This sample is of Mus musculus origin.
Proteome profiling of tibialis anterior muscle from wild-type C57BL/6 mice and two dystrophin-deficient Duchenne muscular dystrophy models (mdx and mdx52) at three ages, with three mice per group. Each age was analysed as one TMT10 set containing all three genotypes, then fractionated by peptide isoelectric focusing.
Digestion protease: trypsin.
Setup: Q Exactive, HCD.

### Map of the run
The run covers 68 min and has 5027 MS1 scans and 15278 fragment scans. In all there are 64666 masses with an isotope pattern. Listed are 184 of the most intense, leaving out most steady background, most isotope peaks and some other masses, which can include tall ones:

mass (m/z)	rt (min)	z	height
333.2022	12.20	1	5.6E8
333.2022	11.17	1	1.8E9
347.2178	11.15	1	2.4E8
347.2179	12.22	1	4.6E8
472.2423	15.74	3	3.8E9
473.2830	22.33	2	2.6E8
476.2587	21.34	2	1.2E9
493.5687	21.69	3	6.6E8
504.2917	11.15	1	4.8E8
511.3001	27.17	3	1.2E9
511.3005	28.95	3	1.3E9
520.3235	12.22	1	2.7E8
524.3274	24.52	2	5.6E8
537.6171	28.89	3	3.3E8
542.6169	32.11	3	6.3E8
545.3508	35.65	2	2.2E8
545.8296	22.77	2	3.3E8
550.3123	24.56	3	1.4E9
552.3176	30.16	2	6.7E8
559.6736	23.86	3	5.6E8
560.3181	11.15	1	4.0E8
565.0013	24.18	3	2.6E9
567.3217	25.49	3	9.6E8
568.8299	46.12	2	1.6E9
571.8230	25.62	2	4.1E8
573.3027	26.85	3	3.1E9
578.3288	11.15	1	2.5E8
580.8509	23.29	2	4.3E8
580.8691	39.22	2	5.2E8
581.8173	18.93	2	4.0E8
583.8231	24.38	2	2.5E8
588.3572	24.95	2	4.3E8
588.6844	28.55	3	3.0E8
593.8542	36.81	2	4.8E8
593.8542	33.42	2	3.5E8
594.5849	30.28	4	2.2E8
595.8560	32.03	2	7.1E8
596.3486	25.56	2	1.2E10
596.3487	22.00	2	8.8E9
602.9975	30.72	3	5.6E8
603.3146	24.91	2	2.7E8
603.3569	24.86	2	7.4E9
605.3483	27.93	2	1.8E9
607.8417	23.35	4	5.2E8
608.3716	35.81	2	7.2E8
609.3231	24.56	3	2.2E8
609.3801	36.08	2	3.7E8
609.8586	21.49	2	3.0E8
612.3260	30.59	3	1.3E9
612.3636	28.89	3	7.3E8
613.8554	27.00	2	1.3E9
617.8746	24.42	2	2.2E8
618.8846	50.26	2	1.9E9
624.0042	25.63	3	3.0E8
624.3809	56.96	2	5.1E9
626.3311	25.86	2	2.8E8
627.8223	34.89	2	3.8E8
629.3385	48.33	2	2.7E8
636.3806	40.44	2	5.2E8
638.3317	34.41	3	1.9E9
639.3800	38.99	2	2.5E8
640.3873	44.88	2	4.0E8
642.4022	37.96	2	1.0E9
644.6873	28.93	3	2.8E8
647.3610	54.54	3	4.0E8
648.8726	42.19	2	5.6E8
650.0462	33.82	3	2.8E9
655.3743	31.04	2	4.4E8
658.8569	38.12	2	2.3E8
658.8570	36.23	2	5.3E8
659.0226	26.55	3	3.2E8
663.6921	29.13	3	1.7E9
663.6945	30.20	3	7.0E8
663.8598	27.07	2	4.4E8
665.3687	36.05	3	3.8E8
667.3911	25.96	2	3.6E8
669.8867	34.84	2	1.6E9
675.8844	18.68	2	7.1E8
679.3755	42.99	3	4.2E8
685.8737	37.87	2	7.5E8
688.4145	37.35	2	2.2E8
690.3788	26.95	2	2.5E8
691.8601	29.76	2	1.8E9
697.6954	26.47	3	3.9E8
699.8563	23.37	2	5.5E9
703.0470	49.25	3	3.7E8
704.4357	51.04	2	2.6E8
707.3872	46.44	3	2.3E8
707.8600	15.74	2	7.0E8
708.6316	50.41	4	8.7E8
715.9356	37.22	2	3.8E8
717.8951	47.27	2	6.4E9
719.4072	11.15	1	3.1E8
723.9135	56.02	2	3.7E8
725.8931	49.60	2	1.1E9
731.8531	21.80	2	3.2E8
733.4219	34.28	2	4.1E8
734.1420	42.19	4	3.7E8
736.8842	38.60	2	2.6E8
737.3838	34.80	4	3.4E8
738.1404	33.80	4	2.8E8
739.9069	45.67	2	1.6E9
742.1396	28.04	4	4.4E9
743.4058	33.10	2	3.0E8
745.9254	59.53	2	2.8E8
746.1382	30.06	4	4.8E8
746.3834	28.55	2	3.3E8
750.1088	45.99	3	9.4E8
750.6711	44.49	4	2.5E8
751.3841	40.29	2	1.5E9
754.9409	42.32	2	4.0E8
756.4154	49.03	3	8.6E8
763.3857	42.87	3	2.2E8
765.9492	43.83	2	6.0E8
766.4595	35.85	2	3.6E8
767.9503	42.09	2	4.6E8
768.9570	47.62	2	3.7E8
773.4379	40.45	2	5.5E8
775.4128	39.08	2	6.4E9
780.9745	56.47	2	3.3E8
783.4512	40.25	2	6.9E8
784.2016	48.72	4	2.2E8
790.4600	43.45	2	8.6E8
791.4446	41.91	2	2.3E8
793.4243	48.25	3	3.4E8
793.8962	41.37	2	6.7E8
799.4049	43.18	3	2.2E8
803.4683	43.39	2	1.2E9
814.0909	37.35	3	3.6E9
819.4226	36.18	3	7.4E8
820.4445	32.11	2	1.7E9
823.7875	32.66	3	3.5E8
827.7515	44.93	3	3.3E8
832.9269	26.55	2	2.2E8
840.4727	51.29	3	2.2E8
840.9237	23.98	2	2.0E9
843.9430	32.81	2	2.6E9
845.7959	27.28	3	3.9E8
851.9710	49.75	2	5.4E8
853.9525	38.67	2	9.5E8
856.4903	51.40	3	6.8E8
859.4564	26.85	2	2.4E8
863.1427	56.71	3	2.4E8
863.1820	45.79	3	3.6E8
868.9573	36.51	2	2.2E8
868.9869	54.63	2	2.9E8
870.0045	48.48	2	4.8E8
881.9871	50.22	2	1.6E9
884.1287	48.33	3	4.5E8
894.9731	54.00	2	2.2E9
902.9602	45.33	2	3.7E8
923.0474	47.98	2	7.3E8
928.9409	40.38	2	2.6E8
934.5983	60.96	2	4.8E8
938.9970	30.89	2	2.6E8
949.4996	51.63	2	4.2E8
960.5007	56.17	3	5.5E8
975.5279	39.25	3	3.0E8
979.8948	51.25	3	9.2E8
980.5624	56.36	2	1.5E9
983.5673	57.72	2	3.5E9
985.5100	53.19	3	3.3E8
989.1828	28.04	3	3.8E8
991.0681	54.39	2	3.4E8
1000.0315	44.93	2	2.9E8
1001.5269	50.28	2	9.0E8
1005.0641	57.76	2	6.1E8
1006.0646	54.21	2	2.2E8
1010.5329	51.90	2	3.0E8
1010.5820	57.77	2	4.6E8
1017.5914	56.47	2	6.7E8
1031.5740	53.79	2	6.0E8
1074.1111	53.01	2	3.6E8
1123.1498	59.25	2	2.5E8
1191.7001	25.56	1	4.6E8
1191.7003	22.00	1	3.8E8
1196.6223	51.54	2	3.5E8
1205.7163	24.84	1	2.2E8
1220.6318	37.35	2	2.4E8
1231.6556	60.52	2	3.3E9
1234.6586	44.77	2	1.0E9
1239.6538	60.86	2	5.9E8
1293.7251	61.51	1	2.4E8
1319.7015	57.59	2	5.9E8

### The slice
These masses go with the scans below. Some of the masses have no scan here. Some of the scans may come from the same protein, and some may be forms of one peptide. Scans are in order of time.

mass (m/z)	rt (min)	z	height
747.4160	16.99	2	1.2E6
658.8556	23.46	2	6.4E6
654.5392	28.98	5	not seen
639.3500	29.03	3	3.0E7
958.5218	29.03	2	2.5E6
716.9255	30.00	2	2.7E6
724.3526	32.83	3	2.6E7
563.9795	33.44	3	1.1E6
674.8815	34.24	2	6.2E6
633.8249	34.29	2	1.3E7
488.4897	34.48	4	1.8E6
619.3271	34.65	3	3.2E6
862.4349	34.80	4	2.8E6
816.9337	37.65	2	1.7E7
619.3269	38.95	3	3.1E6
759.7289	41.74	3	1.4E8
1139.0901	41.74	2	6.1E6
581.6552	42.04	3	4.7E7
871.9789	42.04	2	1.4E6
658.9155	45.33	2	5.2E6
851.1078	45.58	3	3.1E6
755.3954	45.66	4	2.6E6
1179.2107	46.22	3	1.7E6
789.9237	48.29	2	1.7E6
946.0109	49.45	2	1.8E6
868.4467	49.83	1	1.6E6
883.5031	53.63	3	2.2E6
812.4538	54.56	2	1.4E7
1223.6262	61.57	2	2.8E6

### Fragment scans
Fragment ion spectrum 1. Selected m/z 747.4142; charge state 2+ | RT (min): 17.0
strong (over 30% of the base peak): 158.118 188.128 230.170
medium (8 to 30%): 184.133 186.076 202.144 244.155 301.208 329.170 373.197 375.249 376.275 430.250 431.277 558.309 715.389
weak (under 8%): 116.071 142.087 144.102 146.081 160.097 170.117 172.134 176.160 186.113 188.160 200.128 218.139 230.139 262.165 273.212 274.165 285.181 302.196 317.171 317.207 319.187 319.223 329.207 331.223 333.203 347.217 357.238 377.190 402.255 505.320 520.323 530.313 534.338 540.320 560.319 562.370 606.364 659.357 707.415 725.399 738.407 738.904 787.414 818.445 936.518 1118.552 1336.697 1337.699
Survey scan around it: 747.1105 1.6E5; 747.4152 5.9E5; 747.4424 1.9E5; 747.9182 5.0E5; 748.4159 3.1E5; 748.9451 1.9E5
Fragment matches: 230.170 [tag ion] | 273.212 [a1+] | 301.208 [b1+] | 376.275 [y1+] | 402.255 [a2+] | 430.250 [b2+] | 505.320 [y2+] | 530.313 [a3+] | 558.309 [b3+] | 606.364 [y3+] | 659.357 [b4+] | 707.415 [y4+] | 738.407 [p-H2O++] | 738.904 [p-NH3++] | 787.414 [b5+] | 818.445 [y5-NH3+] | 936.518 [y6+] | 1118.552 [b8+]
Suggested sequence: [TMT6plex]-AEQTQTTEK[TMT6plex] (confident, 99%)

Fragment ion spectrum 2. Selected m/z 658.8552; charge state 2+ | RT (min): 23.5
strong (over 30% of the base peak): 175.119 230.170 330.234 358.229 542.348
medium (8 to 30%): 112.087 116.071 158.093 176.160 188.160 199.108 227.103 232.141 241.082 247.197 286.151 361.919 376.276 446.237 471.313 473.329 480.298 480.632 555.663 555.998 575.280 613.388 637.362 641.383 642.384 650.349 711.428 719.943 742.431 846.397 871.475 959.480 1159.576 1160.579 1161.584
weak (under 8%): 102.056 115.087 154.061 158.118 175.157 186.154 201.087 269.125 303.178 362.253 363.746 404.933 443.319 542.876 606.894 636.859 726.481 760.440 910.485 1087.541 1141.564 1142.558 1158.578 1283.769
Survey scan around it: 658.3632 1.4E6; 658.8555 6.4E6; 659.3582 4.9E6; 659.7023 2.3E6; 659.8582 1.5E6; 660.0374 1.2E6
Fragment matches: 102.056 [imm(E)] | 112.087 [imm(R-NH3)] | 158.093 [y1-NH3+] | 175.119 [y1+] | 230.170 [tag ion] | 286.151 [y2-NH3+] | 303.178 [y2+] | 330.234 [a1+] | 358.229 [b1+] | 443.319 [a2+] | 446.237 [y3+] | 471.313 [b2+] | 542.348 [b3+] | 575.280 [y4+] | 613.388 [b4+] | 742.431 [b5+] | 846.397 [y7+] | 871.475 [b6+] | 959.480 [y8+]
Suggested sequence: [TMT6plex]-QLAAEEE[Methyl]QR (fairly confident, 90%)

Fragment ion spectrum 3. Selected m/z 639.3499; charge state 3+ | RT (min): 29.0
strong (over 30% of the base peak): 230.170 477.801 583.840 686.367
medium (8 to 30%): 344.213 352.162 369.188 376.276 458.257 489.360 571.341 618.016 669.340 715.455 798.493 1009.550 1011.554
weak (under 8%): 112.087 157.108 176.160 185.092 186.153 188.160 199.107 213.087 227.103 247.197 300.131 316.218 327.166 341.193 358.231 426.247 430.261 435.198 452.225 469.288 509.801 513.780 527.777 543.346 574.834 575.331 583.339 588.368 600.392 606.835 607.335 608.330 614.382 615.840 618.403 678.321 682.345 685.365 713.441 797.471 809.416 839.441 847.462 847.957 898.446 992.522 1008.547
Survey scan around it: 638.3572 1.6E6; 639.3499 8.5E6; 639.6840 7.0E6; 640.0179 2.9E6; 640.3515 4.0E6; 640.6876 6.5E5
Fragment matches: 112.087 [imm(R-NH3)] | 185.092 [internal DP-CO] | 199.107 [internal PE-CO] | 213.087 [internal DP] | 227.103 [internal PE] | 230.170 [tag ion] | 316.218 [a1+] | 344.213 [b1+] | 358.231 [y4++] | 369.188 [internal PDR] | 376.276 [y1+] | 430.261 [a2+] | 458.257 [b2+] | 477.801 [y6-CH4SO++] | 489.360 [y2+] | 509.801 [y6++] | 527.777 [b7++] | 543.346 [a3+] | 571.341 [b3+] | 583.840 [y8-CH4SO++] | 600.392 [y3-H2O+] | 606.835 [y8-H2O++] | 607.335 [y8-H2O++ isotope] | 615.840 [y8++] | 618.016 [p-CH4SO+++] | 618.403 [y3+] | 669.340 [b4-NH3+] | 686.367 [b4+] | 715.455 [y4+] | 798.493 [y5-CH4SO+] | 898.446 [b6+]
Suggested sequence: [TMT6plex]-NNLDPDRM[Oxidation]PEIK[TMT6plex] (confident, 99%)

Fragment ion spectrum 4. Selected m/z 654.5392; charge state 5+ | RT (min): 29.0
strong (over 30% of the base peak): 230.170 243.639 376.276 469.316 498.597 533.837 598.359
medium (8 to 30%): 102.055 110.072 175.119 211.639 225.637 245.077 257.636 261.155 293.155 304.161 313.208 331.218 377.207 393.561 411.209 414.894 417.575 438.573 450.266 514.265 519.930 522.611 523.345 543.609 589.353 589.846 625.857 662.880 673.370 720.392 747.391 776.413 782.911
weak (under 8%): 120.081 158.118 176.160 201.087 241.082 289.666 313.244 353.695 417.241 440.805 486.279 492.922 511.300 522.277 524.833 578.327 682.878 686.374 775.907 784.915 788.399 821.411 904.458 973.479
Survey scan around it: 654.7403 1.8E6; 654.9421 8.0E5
Fragment matches: 102.055 [imm(E)] | 110.072 [imm(H)] | 120.081 [imm(F)] | 201.087 [internal AE] | 230.170 [tag ion] | 245.077 [internal ED] | 257.636 [b2++] | 293.155 [b3++] | 376.276 [y1+] | 377.207 [b1+] | 414.894 [b7+++] | 438.573 [b8+++] | 440.805 [y3++] | 450.266 [b2-CH4SO+] | 469.316 [y4++] | 514.265 [b2+] | 519.930 [b10+++] | 523.345 [y2+] | 524.833 [y5-H2O++] | 533.837 [y5++] | 543.609 [b11+++] | 578.327 [b4-CH4SO+] | 589.353 [y6-H2O++] | 589.846 [y6-NH3++] | 598.359 [y6++] | 662.880 [y7++] | 673.370 [internal DK[TMT6plex]AE] | 720.392 [y8++] | 775.907 [y9-H2O++] | 776.413 [y9-H2O++ isotope] | 784.915 [y9++] | 821.411 [b6-CH4SO+] | 904.458 [y12-H2O++]
Suggested sequence: [TMT6plex]-M[Oxidation]HAGQDK[TMT6plex]AEDAAEDEEEGK[TMT6plex]FK[TMT6plex] picked at isotope +1 (confident, 98%)

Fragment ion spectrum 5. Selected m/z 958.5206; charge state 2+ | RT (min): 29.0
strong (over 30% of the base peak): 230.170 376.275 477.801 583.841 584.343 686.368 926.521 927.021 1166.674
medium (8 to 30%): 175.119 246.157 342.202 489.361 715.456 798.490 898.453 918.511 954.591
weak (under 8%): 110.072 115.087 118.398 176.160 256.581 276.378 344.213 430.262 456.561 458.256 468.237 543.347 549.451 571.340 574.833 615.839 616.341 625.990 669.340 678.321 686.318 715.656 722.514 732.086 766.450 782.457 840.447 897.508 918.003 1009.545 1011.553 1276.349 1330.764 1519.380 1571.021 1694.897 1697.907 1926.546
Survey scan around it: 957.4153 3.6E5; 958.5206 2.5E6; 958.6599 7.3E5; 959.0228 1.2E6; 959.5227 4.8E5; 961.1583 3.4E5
Same neutral mass as scan 3, at another charge and at about the same time. Shared peaks include scan 3's b2+, b3+, b4+, b6+, y1+, y2+, y4+ and y8++.
Fragment matches: 230.170 [tag ion] | 344.213 [b1+] | 376.275 [y1+] | 430.262 [a2+] | 458.256 [b2+] | 489.361 [y2+] | 543.347 [a3+] | 571.340 [b3+] | 583.841 [y8-CH4SO++] | 584.343 [y8-CH4SO++ isotope] | 615.839 [y8++] | 616.341 [y8++ isotope] | 669.340 [b4-NH3+] | 686.368 [b4+] | 715.456 [y4+] | 798.490 [y5-CH4SO+] | 898.453 [b6+] | 926.521 [p-CH4SO++] | 927.021 [p-CH4SO++ isotope] | 954.591 [y6-CH4SO+] | 1166.674 [y8-CH4SO+]
Suggested sequence: [TMT6plex]-NNLDPDRM[Oxidation]PEIK[TMT6plex] (confident, 99%)

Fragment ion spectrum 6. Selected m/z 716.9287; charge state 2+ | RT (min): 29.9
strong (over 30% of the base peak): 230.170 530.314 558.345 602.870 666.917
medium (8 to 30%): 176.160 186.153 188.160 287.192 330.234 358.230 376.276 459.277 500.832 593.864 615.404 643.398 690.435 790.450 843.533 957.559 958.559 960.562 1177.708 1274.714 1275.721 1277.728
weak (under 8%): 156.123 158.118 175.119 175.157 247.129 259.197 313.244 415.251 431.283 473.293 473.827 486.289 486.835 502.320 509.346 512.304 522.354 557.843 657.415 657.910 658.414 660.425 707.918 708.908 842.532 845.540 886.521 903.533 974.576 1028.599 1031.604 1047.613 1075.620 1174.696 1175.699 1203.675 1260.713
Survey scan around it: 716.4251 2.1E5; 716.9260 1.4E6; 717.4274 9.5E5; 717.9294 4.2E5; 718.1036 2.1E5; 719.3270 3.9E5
Fragment matches: 230.170 [tag ion] | 259.197 [a1+] | 287.192 [b1+] | 330.234 [a2+] | 358.230 [b2+] | 376.276 [y1+] | 431.283 [a3+] | 459.277 [b3+] | 502.320 [a4+] | 512.304 [b4-H2O+] | 530.314 [b4+] | 615.404 [a5+] | 643.398 [b5+] | 707.918 [p-H2O++] | 790.450 [y4+] | 903.533 [y5+] | 974.576 [y6+] | 1075.620 [y7+]
Suggested sequence: [TMT6plex]-GATAIK[Succinyl]DAK[TMT6plex] (tentative, 55%)

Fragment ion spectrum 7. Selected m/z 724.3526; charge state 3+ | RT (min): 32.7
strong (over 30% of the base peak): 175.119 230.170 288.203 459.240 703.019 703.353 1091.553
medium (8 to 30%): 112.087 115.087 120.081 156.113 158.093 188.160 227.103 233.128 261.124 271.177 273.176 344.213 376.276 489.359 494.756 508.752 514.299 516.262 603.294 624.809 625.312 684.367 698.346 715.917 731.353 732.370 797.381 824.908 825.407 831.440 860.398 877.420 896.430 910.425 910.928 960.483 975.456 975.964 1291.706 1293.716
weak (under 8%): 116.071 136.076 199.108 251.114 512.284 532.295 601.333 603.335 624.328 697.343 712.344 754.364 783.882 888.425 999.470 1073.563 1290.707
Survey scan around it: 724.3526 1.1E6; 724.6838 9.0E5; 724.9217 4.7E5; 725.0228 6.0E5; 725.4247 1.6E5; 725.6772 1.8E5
Fragment matches: 112.087 [imm(R-NH3)] | 120.081 [imm(F)] | 136.076 [imm(Y)] | 158.093 [y1-NH3+] | 175.119 [y1+] | 230.170 [tag ion] | 271.177 [y2-NH3+] | 288.203 [y2+] | 344.213 [b1+] | 459.240 [b2+] | 508.752 [b7++] | 514.299 [y4+] | 516.262 [b3+] | 601.333 [y5+] | 603.294 [b4+] | 684.367 [y6-CH4SO+] | 703.019 [p-CH4SO+++] | 703.353 [a5+] | 712.344 [b10++] | 731.353 [b5+] | 831.440 [y7-CH4SO+] | 860.398 [b6+] | 877.420 [y7-H2O+] | 999.470 [b7-NH3+] | 1091.553 [y9-CH4SO+]
Suggested sequence: [TMT6plex]-NDGSQERPYFM[Oxidation]SPELR (confident, 99%)

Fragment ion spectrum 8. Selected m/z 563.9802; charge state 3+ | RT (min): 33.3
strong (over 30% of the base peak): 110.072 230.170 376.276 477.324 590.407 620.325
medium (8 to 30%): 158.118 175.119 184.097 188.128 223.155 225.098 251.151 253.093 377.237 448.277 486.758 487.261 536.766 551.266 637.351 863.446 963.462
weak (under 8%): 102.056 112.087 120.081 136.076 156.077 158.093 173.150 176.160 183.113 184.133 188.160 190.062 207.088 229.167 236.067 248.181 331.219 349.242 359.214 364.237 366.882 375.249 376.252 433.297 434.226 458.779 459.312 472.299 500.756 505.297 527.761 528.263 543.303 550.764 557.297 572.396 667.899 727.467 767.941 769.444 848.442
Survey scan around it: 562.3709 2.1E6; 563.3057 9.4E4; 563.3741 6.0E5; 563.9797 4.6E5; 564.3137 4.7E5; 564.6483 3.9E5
Fragment matches: 110.072 [imm(H)] | 120.081 [imm(F)] | 223.155 [internal HL-CO] | 225.098 [internal DH-CO] | 230.170 [tag ion] | 251.151 [internal HL] | 253.093 [internal DH] | 349.242 [a1+] | 364.237 [y4++] | 376.276 [y1+] | 377.237 [b1+] | 448.277 [b2+] | 459.312 [y2-H2O+] | 477.324 [y2+] | 505.297 [b3+] | 550.764 [b7++] | 551.266 [b7++ isotope] | 572.396 [y3-H2O+] | 590.407 [y3+] | 620.325 [b4+] | 727.467 [y4+] | 848.442 [b5+] | 963.462 [b6+]
Suggested sequence: [TMT6plex]-FAGDK[Succinyl]DHLTK[TMT6plex] (fairly confident, 90%)

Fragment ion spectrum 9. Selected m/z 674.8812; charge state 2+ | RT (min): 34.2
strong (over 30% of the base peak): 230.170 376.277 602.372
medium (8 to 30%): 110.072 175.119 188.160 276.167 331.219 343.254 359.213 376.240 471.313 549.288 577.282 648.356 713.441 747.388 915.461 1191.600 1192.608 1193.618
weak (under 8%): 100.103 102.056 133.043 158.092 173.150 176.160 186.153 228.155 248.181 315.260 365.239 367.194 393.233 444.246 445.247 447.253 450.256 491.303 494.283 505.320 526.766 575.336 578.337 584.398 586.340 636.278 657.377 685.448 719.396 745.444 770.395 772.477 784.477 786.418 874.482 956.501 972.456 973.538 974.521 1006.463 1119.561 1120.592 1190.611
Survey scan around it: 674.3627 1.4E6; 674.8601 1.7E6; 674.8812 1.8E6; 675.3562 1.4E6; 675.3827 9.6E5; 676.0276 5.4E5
Fragment matches: 102.056 [imm(E)] | 230.170 [tag ion] | 331.219 [a1+] | 359.213 [b1+] | 376.277 [y1+] | 505.320 [y2+] | 549.288 [a2+] | 577.282 [b2+] | 602.372 [y3+] | 648.356 [a3+] | 719.396 [a4+] | 747.388 [b4+] | 772.477 [y5+]
Suggested sequence: [TMT6plex]-EW[Dioxidation]VAPEK[TMT6plex] (fairly confident, 90%)

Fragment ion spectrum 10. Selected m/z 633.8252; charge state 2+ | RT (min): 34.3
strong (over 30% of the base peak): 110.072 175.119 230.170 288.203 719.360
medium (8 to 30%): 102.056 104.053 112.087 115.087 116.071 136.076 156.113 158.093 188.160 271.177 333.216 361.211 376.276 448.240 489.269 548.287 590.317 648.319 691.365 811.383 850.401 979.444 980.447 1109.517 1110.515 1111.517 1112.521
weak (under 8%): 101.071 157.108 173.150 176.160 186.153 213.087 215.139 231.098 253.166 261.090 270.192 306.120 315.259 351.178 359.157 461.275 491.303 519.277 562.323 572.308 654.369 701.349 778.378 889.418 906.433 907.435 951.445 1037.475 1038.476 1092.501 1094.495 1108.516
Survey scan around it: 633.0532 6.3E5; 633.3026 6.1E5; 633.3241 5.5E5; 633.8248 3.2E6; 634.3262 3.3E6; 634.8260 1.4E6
Fragment matches: 101.071 [imm(Q)] | 102.056 [imm(E)] | 104.053 [imm(M)] | 112.087 [imm(R-NH3)] | 157.108 [y1-H2O+] | 158.093 [y1-NH3+] | 175.119 [y1+] | 213.087 [internal TE-H2O] | 230.170 [tag ion] | 231.098 [internal TE] | 261.090 [internal EM] | 270.192 [y2-H2O+] | 271.177 [y2-NH3+] | 288.203 [y2+] | 333.216 [a1+] | 359.157 [internal QTE] | 361.211 [b1+] | 461.275 [a2+] | 489.269 [b2+] | 548.287 [y4+] | 562.323 [a3+] | 572.308 [b3-H2O+] | 590.317 [b3+] | 691.365 [a4+] | 701.349 [b4-H2O+] | 719.360 [b4+] | 778.378 [y6+] | 850.401 [b5+] | 889.418 [y7-NH3+] | 906.433 [y7+] | 907.435 [y7+ isotope] | 951.445 [a6+] | 979.444 [b6+] | 980.447 [b6+ isotope]
Suggested sequence: [TMT6plex]-MQTEMELR (confident, 99%)

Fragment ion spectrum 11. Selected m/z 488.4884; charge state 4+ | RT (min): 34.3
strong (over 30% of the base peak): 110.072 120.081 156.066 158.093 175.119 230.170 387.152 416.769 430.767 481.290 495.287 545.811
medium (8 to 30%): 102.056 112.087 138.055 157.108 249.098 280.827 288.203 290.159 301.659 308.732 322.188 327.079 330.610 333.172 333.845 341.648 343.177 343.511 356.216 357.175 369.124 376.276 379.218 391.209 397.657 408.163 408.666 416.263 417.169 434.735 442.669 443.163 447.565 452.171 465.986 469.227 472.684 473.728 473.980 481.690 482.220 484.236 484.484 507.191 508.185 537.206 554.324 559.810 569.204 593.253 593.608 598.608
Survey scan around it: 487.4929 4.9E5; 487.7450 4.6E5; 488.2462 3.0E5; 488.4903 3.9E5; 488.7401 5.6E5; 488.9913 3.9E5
Fragment matches: no ion series assigned
Suggested sequence: no confident match

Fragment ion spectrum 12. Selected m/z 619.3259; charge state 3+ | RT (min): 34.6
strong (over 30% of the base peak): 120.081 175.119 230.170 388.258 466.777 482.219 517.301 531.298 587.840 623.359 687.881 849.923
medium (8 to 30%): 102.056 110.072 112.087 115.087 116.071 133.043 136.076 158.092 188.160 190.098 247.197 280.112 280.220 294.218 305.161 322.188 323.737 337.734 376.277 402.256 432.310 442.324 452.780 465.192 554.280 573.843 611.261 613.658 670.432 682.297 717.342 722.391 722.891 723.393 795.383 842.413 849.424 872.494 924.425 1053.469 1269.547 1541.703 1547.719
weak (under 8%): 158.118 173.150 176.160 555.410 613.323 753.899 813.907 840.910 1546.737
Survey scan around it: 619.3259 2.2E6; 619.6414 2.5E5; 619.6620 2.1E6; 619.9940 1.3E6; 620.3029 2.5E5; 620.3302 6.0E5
Fragment matches: 102.056 [imm(E)] | 112.087 [imm(R-NH3)] | 120.081 [imm(F)] | 133.043 [imm(C(cam))] | 158.092 [y1-NH3+] | 175.119 [y1+] | 230.170 [tag ion] | 294.218 [b1++] | 305.161 [y2-NH3+] | 322.188 [y2+] | 337.734 [b2++] | 402.256 [b3++] | 465.192 [y3-NH3+] | 466.777 [b4++] | 482.219 [y3+] | 531.298 [b5++] | 587.840 [b6++] | 611.261 [y4+] | 613.323 [p-H2O+++] | 623.359 [b7++] | 682.297 [y5+] | 687.881 [b8++] | 795.383 [y6+] | 924.425 [y7+] | 1053.469 [y8+] | 1269.547 [y10+]
Suggested sequence: [TMT6plex]-K[TMT6plex]SEEELAEC[Carbamidomethyl]FR (confident, 99%)

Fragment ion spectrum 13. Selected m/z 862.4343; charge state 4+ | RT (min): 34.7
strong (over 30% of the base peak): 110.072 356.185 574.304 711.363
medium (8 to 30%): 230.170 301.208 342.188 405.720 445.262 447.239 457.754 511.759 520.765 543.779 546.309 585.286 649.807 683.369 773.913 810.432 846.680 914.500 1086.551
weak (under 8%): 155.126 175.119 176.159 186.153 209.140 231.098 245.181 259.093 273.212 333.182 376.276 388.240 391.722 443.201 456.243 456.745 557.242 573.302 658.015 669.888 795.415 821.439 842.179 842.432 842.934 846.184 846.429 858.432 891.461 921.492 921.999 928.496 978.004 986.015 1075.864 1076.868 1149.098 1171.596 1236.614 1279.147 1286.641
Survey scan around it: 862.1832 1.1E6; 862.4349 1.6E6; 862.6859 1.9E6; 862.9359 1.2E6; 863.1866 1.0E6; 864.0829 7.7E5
Fragment matches: 110.072 [imm(H)] | 175.119 [y1+] | 230.170 [tag ion] | 231.098 [internal TE] | 259.093 [internal EE] | 273.212 [a1+] | 301.208 [b1+] | 356.185 [b5++] | 388.240 [b2+] | 405.720 [b6++] | 443.201 [y4-H2O+] | 445.262 [b3+] | 447.239 [b7-H2O++] | 456.243 [b7++] | 511.759 [b8-H2O++] | 520.765 [b8++] | 546.309 [a4+] | 574.304 [b4+] | 585.286 [b9++] | 649.807 [b10++] | 683.369 [a5+] | 711.363 [b5+] | 810.432 [b6+] | 846.429 [p-CH4SO++++] | 846.680 [p-CH4SO++++ isotope]
Suggested sequence: [TMT6plex]-ASGEHVTEEEIESLM[Oxidation]K[TMT6plex]DGDK[TMT6plex]N[Ammonia-loss]NDGR (doubtful, 20%); else [TMT6plex]-ASGEHVTEEEIESLM[Oxidation]K[TMT6plex]DGDK[TMT6plex]NN[Ammonia-loss]DGR (doubtful, 15%)

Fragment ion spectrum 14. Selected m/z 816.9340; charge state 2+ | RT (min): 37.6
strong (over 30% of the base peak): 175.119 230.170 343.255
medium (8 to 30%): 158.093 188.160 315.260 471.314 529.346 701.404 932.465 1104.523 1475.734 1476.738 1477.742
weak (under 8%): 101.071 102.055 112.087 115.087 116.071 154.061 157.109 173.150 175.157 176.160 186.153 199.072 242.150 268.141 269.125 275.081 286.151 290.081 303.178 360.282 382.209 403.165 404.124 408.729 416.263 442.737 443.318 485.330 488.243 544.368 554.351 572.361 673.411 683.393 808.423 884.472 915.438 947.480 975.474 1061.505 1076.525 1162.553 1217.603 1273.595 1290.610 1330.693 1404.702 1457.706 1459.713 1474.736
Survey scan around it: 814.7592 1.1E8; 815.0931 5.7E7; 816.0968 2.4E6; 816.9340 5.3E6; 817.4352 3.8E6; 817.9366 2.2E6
Fragment matches: 101.071 [imm(Q)] | 102.055 [imm(E)] | 112.087 [imm(R-NH3)] | 157.109 [y1-H2O+] | 158.093 [y1-NH3+] | 175.119 [y1+] | 230.170 [tag ion] | 242.150 [internal LQ] | 275.081 [internal NC[Carbamidomethyl]] | 286.151 [y2-NH3+] | 290.081 [internal C[Carbamidomethyl]E] | 303.178 [y2+] | 315.260 [a1+] | 343.255 [b1+] | 403.165 [internal C[Carbamidomethyl]EL] | 404.124 [internal ENC[Carbamidomethyl]] | 416.263 [y3+] | 443.318 [a2+] | 471.314 [b2+] | 529.346 [y4+] | 544.368 [a3+] | 554.351 [b3-H2O+] | 572.361 [b3+] | 673.411 [a4+] | 683.393 [b4-H2O+] | 701.404 [b4+] | 808.423 [p-NH3++] | 915.438 [y7-NH3+] | 932.465 [y7+] | 947.480 [a6+] | 975.474 [b6+] | 1061.505 [y8+] | 1076.525 [a7+] | 1104.523 [b7+] | 1162.553 [y9+] | 1217.603 [b8+] | 1273.595 [y10-NH3+] | 1290.610 [y10+] | 1330.693 [b9+]
Suggested sequence: [TMT6plex]-LQTENC[Carbamidomethyl]ELLQR (confident, 99%)

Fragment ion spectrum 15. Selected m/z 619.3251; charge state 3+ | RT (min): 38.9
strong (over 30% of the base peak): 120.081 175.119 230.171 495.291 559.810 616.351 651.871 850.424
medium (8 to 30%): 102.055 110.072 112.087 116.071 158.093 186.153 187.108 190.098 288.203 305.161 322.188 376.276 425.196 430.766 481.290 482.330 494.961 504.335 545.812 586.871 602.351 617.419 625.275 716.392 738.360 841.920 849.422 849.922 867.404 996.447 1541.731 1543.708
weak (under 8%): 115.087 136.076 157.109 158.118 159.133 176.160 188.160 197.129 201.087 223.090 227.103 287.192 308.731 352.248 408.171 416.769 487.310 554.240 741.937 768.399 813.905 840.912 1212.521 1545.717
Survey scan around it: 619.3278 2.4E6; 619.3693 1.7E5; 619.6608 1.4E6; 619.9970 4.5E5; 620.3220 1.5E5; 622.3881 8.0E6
Fragment matches: 102.055 [imm(E)] | 112.087 [imm(R-NH3)] | 120.081 [imm(F)] | 157.109 [y1-H2O+] | 158.093 [y1-NH3+] | 175.119 [y1+] | 201.087 [internal AE] | 230.171 [tag ion] | 287.192 [b1+] | 305.161 [y2-NH3+] | 322.188 [y2+] | 408.171 [y3-NH3+] | 425.196 [y3+] | 430.766 [b4++] | 495.291 [b5++] | 554.240 [y4+] | 559.810 [b6++] | 616.351 [b7++] | 625.275 [y5+] | 651.871 [b8++] | 716.392 [b9++] | 738.360 [y6+] | 867.404 [y7+] | 996.447 [y8+] | 1212.521 [y10+]
Suggested sequence: [TMT6plex]-GK[TMT6plex]SEEELAECFR (confident, 99%)

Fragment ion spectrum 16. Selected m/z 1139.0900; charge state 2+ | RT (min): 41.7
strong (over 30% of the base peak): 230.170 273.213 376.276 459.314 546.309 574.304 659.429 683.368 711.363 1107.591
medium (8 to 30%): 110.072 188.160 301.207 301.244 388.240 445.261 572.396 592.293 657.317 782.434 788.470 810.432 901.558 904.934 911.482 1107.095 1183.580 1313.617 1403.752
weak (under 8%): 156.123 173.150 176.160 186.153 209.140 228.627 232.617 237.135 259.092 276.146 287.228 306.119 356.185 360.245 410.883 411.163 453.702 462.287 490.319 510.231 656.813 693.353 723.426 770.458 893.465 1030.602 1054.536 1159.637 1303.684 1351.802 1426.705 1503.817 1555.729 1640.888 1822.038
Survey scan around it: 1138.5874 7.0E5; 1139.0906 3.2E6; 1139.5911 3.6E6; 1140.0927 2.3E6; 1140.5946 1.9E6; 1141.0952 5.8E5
Fragment matches: 110.072 [imm(H)] | 209.140 [internal HV-CO] | 230.170 [tag ion] | 237.135 [internal HV] | 259.092 [internal EE] | 273.213 [a1+] | 301.207 [b1+] | 360.245 [a2+] | 376.276 [y1+] | 388.240 [b2+] | 411.163 [internal SGEH] | 445.261 [b3+] | 459.314 [y2-CH4SO+] | 546.309 [a4+] | 572.396 [y3-CH4SO+] | 574.304 [b4+] | 592.293 [b9++] | 656.813 [b10++] | 659.429 [y4-CH4SO+] | 683.368 [a5+] | 693.353 [b5-H2O+] | 711.363 [b5+] | 723.426 [y4+] | 782.434 [a6+] | 788.470 [y5-CH4SO+] | 810.432 [b6+] | 893.465 [b7-H2O+] | 901.558 [y6-CH4SO+] | 911.482 [b7+] | 1030.602 [y7-CH4SO+] | 1054.536 [b8+] | 1107.095 [p-CH4SO++] | 1107.591 [p-CH4SO++ isotope] | 1159.637 [y8-CH4SO+] | 1183.580 [b9+] | 1403.752 [y10-CH4SO+]
Suggested sequence: [TMT6plex]-ASGEHVTE[Methyl]EEIESLM[Oxidation]K[TMT6plex] (fairly confident, 85%)

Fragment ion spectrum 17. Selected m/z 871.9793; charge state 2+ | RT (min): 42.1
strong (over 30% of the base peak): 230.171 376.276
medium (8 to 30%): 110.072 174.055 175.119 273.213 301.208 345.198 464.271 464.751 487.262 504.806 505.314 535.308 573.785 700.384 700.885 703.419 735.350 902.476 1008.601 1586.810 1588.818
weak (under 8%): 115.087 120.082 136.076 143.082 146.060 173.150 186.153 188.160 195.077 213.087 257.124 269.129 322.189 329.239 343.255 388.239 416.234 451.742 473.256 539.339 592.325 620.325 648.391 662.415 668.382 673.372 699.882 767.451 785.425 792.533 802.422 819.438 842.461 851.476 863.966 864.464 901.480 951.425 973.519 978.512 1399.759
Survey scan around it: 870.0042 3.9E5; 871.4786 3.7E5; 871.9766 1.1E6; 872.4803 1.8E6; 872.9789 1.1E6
Fragment matches: 120.082 [imm(F)] | 175.119 [y1+] | 230.171 [tag ion] | 345.198 [b1+] | 388.239 [a2+] | 416.234 [b2+] | 473.256 [b3+] | 504.806 [y6++] | 592.325 [a4+] | 620.325 [b4+] | 662.415 [y3-NH3+] | 699.882 [y10++] | 735.350 [b5+] | 792.533 [y4+] | 951.425 [b7+] | 1008.601 [y6+]
Suggested sequence: [TMT6plex]-DAGFDSEIFK[TMT6plex]R (confident, 99%)

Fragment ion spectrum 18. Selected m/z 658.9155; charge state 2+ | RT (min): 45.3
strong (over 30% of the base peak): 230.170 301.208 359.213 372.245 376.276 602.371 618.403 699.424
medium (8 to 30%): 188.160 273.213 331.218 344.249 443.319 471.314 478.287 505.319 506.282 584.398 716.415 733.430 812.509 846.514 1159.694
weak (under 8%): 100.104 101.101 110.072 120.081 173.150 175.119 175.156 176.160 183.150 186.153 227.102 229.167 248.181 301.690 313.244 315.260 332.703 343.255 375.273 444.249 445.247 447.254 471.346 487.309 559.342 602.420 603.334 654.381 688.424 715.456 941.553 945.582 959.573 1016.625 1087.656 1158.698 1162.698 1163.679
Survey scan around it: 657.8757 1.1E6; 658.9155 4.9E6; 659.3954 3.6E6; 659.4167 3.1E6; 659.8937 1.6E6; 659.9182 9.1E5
Fragment matches: 230.170 [tag ion] | 273.213 [a1+] | 301.208 [b1+] | 344.249 [a2+] | 372.245 [b2+] | 376.276 [y1+] | 443.319 [a3+] | 471.314 [b3+] | 487.309 [y2-H2O+] | 505.319 [y2+] | 584.398 [b4+] | 618.403 [y3+] | 699.424 [b5+] | 733.430 [y4+] | 812.509 [b6+] | 846.514 [y5+] | 941.553 [b7+] | 945.582 [y6+] | 1016.625 [y7+]
Suggested sequence: [TMT6plex]-AAVLDLEK[TMT6plex] (confident, 99%)
Another precursor seems to contribute: [TMT6plex]-EFPLPEK[TMT6plex] (2+, m/z 659.40): 506.282 [b2+] | 602.371 [y3+] | 603.334 [b3+] | 715.456 [y4+] | 716.415 [b4+] | 959.573 [y6+]

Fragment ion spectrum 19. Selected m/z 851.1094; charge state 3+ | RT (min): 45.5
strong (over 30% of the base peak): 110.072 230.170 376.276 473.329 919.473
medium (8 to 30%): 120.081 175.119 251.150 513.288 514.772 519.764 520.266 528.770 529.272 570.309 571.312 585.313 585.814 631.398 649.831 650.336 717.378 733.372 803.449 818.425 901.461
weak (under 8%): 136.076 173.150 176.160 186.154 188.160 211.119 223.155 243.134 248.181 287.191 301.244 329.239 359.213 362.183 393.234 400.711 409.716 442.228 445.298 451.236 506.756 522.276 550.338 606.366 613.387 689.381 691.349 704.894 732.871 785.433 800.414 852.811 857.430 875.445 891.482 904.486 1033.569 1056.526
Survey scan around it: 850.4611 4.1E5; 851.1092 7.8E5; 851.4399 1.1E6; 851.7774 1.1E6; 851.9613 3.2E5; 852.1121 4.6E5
Fragment matches: 110.072 [imm(H)] | 120.081 [imm(F)] | 223.155 [internal HL-CO] | 230.170 [tag ion] | 243.134 [internal LE] | 251.150 [internal HL] | 287.191 [b1+] | 376.276 [y1+] | 473.329 [y2+] | 513.288 [b3+] | 519.764 [b8-H2O++] | 520.266 [b8-H2O++ isotope] | 528.770 [b8++] | 529.272 [b8++ isotope] | 570.309 [b4+] | 585.313 [b9++] | 585.814 [b9++ isotope] | 613.387 [y4-H2O+] | 631.398 [y4+] | 649.831 [b10++] | 650.336 [b10++ isotope] | 689.381 [a5+] | 691.349 [b11-H2O++] | 717.378 [b5+] | 785.433 [y6-H2O+] | 800.414 [b6-H2O+] | 803.449 [y6+] | 818.425 [b6+] | 891.482 [a7+] | 901.461 [b7-H2O+] | 904.486 [y7+] | 919.473 [b7+] | 1056.526 [b8+]
Suggested sequence: [TMT6plex]-GPEGFTTHLETTFTGDGTPK[TMT6plex] (confident, 99%)

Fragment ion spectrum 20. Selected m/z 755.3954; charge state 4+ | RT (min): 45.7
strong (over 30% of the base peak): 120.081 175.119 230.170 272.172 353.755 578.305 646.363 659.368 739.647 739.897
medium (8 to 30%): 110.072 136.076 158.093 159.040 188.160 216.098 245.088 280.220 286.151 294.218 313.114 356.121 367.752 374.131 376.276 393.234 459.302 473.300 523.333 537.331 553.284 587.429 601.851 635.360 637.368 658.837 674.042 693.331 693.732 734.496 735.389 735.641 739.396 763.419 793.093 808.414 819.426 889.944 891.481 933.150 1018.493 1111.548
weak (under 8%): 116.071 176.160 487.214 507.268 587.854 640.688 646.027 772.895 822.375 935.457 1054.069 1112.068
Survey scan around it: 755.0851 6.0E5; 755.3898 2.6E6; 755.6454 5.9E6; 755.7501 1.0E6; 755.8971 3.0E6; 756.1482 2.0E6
Fragment matches: 120.081 [imm(F)] | 158.093 [y1-NH3+] | 175.119 [y1+] | 230.170 [tag ion] | 286.151 [y2-NH3+] | 294.218 [b1++] | 367.752 [b2++] | 473.300 [b4++] | 507.268 [y4+] | 537.331 [b5++] | 578.305 [y5+] | 587.429 [b1+] | 601.851 [b6++] | 646.363 [b10+++] | 659.368 [b7++] | 693.331 [y6+] | 734.496 [b2+] | 735.389 [internal DFK[TMT6plex]D] | 739.396 [p-CH4SO++++] | 739.647 [p-CH4SO++++ isotope] | 739.897 [p-CH4SO++++ 2nd isotope] | 822.375 [y7+] | 935.457 [y8+] | 1018.493 [y9-CH4SO+]
Suggested sequence: [TMT6plex]-K[TMT6plex]FPNQEDFK[TMT6plex]DM[Oxidation]IEDAGFQR (confident, 99%)

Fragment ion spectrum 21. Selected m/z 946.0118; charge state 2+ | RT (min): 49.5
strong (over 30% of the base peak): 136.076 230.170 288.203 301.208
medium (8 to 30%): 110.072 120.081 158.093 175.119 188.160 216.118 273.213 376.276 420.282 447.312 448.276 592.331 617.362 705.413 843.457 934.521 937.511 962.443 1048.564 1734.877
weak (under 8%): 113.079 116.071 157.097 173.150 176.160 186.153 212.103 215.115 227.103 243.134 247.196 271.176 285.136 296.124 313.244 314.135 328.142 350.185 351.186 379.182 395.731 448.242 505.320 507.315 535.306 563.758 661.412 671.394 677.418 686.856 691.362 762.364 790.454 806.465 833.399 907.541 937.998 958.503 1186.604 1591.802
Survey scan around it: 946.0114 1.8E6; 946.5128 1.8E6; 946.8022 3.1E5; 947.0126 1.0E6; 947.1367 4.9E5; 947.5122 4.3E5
Fragment matches: 120.081 [imm(F)] | 158.093 [y1-NH3+] | 175.119 [y1+] | 212.103 [internal NP] | 227.103 [internal PE] | 230.170 [tag ion] | 243.134 [internal IE] | 271.176 [y2-NH3+] | 273.213 [a1+] | 288.203 [y2+] | 296.124 [internal PES-H2O] | 301.208 [b1+] | 314.135 [internal PES] | 420.282 [a2+] | 448.276 [b2+] | 507.315 [a3+] | 535.306 [b3+] | 592.331 [b4+] | 617.362 [y5+] | 677.418 [a5+] | 705.413 [b5+] | 806.465 [b6+] | 843.457 [y7+] | 934.521 [b7+] | 1048.564 [b8+] | 1186.604 [y10+]
Suggested sequence: [TMT6plex]-AFSGLTQNPESIELR (confident, 99%)

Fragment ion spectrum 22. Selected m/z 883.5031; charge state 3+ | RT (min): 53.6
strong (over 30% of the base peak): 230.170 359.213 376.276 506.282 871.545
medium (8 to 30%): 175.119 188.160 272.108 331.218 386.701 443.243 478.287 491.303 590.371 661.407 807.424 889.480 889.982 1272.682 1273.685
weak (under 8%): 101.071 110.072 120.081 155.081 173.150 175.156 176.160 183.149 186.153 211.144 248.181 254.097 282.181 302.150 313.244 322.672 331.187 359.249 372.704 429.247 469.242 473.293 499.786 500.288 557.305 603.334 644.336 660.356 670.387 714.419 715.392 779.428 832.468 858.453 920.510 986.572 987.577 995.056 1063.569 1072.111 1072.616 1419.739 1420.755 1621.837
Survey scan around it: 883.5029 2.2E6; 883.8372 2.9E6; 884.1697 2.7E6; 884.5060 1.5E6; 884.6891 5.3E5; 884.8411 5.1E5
Fragment matches: 101.071 [imm(Q)] | 120.081 [imm(F)] | 155.081 [internal PG] | 183.149 [internal PL-CO] | 211.144 [internal PL] | 230.170 [tag ion] | 282.181 [internal PLA] | 302.150 [internal FPG] | 331.218 [a1+] | 359.213 [b1+] | 359.249 [y1-NH3+] | 376.276 [y1+] | 473.293 [y2-H2O+] | 478.287 [a2+] | 491.303 [y2+] | 506.282 [b2+] | 590.371 [y3+] | 603.334 [b3+] | 660.356 [b4+] | 661.407 [y4+] | 715.392 [internal NQK[TMT6plex]D] | 779.428 [a5+] | 807.424 [b5+] | 871.545 [y6+] | 889.480 [b11++] | 889.982 [b11++ isotope] | 920.510 [b6+] | 986.572 [y7+] | 987.577 [y7+ isotope] | 1063.569 [b7+] | 1072.111 [y15++] | 1072.616 [y15++ isotope]
Suggested sequence: [TMT6plex]-EFPGFLE[Methyl]NQK[TMT6plex]DPLAVDK[TMT6plex] (fairly confident, 90%)

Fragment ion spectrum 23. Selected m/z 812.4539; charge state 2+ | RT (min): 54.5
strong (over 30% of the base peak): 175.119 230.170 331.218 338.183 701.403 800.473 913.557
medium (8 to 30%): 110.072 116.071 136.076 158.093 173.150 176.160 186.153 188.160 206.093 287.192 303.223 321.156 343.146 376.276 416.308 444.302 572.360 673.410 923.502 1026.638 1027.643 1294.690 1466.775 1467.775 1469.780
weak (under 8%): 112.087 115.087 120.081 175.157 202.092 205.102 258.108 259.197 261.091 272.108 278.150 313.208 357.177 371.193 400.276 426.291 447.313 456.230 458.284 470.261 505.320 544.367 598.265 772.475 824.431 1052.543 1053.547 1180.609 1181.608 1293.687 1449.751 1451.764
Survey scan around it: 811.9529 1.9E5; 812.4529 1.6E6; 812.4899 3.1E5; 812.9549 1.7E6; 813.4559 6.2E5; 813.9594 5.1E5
Fragment matches: 112.087 [imm(R-NH3)] | 136.076 [imm(Y)] | 158.093 [y1-NH3+] | 175.119 [y1+] | 230.170 [tag ion] | 258.108 [internal QE] | 261.091 [internal ME] | 303.223 [a1+] | 321.156 [y2-NH3+] | 331.218 [b1+] | 338.183 [y2+] | 357.177 [internal QEV] | 371.193 [internal LQE] | 416.308 [a2+] | 426.291 [b2-H2O+] | 444.302 [b2+] | 470.261 [internal LQEV] | 544.367 [a3+] | 572.360 [b3+] | 598.265 [y4+] | 673.410 [a4+] | 701.403 [b4+] | 772.475 [a5+] | 800.473 [b5+] | 824.431 [y6+] | 913.557 [b6+] | 923.502 [y7+] | 1026.638 [b7+] | 1027.643 [b7+ isotope] | 1052.543 [y8+] | 1053.547 [y8+ isotope] | 1180.609 [y9+] | 1181.608 [y9+ isotope] | 1293.687 [y10+]
Suggested sequence: [TMT6plex]-TLQEVLIMEYR (confident, 99%)

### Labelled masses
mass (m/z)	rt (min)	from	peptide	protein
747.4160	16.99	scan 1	[TMT6plex]-AEQTQTTEK[TMT6plex]	Lama4
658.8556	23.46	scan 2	[TMT6plex]-QLAAEEE[Methyl]QR	Plec
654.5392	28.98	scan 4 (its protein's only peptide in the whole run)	[TMT6plex]-M[Oxidation]HAGQDK[TMT6plex]AEDAAEDEEEGK[TMT6plex]FK[TMT6plex] picked at isotope +1	Dnajc28 (rests on one peptide)
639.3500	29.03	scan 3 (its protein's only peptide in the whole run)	[TMT6plex]-NNLDPDRM[Oxidation]PEIK[TMT6plex]	Art3 (rests on one peptide)
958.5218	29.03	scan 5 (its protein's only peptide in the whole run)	[TMT6plex]-NNLDPDRM[Oxidation]PEIK[TMT6plex]	Art3 (rests on one peptide)
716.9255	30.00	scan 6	[TMT6plex]-GATAIK[Succinyl]DAK[TMT6plex] (uncertain)	Pgam2, if the peptide is right
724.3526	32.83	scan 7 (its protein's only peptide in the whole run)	[TMT6plex]-NDGSQERPYFM[Oxidation]SPELR	Slc44a2 (rests on one peptide)
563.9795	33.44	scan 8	[TMT6plex]-FAGDK[Succinyl]DHLTK[TMT6plex]	S100a10
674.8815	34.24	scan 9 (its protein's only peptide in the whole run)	[TMT6plex]-EW[Dioxidation]VAPEK[TMT6plex]	Prmt5 (rests on one peptide)
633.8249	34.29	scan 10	[TMT6plex]-MQTEMELR	Smyd1
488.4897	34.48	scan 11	unassigned	-
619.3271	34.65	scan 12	[TMT6plex]-K[TMT6plex]SEEELAEC[Carbamidomethyl]FR	Tnnc2
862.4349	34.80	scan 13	[TMT6plex]-ASGEHVTEEEIESLM[Oxidation]K[TMT6plex]DGDK[TMT6plex]N[Ammonia-loss]NDGR (only a guess)	Tnnc2, if the peptide is right
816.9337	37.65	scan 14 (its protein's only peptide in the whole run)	[TMT6plex]-LQTENC[Carbamidomethyl]ELLQR	Uso1 (rests on one peptide)
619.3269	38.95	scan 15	[TMT6plex]-GK[TMT6plex]SEEELAECFR	Tnnc2
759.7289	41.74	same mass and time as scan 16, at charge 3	[TMT6plex]-ASGEHVTE[Methyl]EEIESLM[Oxidation]K[TMT6plex]	Tnnc2
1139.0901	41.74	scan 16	[TMT6plex]-ASGEHVTE[Methyl]EEIESLM[Oxidation]K[TMT6plex]	Tnnc2
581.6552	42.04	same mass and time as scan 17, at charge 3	[TMT6plex]-DAGFDSEIFK[TMT6plex]R	Myom3
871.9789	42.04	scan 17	[TMT6plex]-DAGFDSEIFK[TMT6plex]R	Myom3
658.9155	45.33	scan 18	[TMT6plex]-AAVLDLEK[TMT6plex]	Eea1
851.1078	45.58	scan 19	[TMT6plex]-GPEGFTTHLETTFTGDGTPK[TMT6plex]	Nos1
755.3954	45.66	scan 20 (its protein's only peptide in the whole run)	[TMT6plex]-K[TMT6plex]FPNQEDFK[TMT6plex]DM[Oxidation]IEDAGFQR	Coq5 (rests on one peptide)
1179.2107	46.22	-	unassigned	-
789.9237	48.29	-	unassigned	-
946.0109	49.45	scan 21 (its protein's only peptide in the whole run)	[TMT6plex]-AFSGLTQNPESIELR	Thbs4 (rests on one peptide)
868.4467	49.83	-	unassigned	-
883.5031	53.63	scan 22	[TMT6plex]-EFPGFLE[Methyl]NQK[TMT6plex]DPLAVDK[TMT6plex]	S100a10
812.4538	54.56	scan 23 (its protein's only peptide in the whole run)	[TMT6plex]-TLQEVLIMEYR	Hibch (rests on one peptide)
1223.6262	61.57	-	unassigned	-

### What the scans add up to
- Scans 8 and 22: 2 peptides of Protein S100-A10 (S100a10, P08207). These scans cover residues 19-28 and 38-54 of its 97 residues.
- Scans 12, 15 and 16: 3 peptides of Troponin C, skeletal muscle (Tnnc2, P20801). These scans cover residues 90-101 and 122-137 of its 160 residues. Scan 13 may belong here too.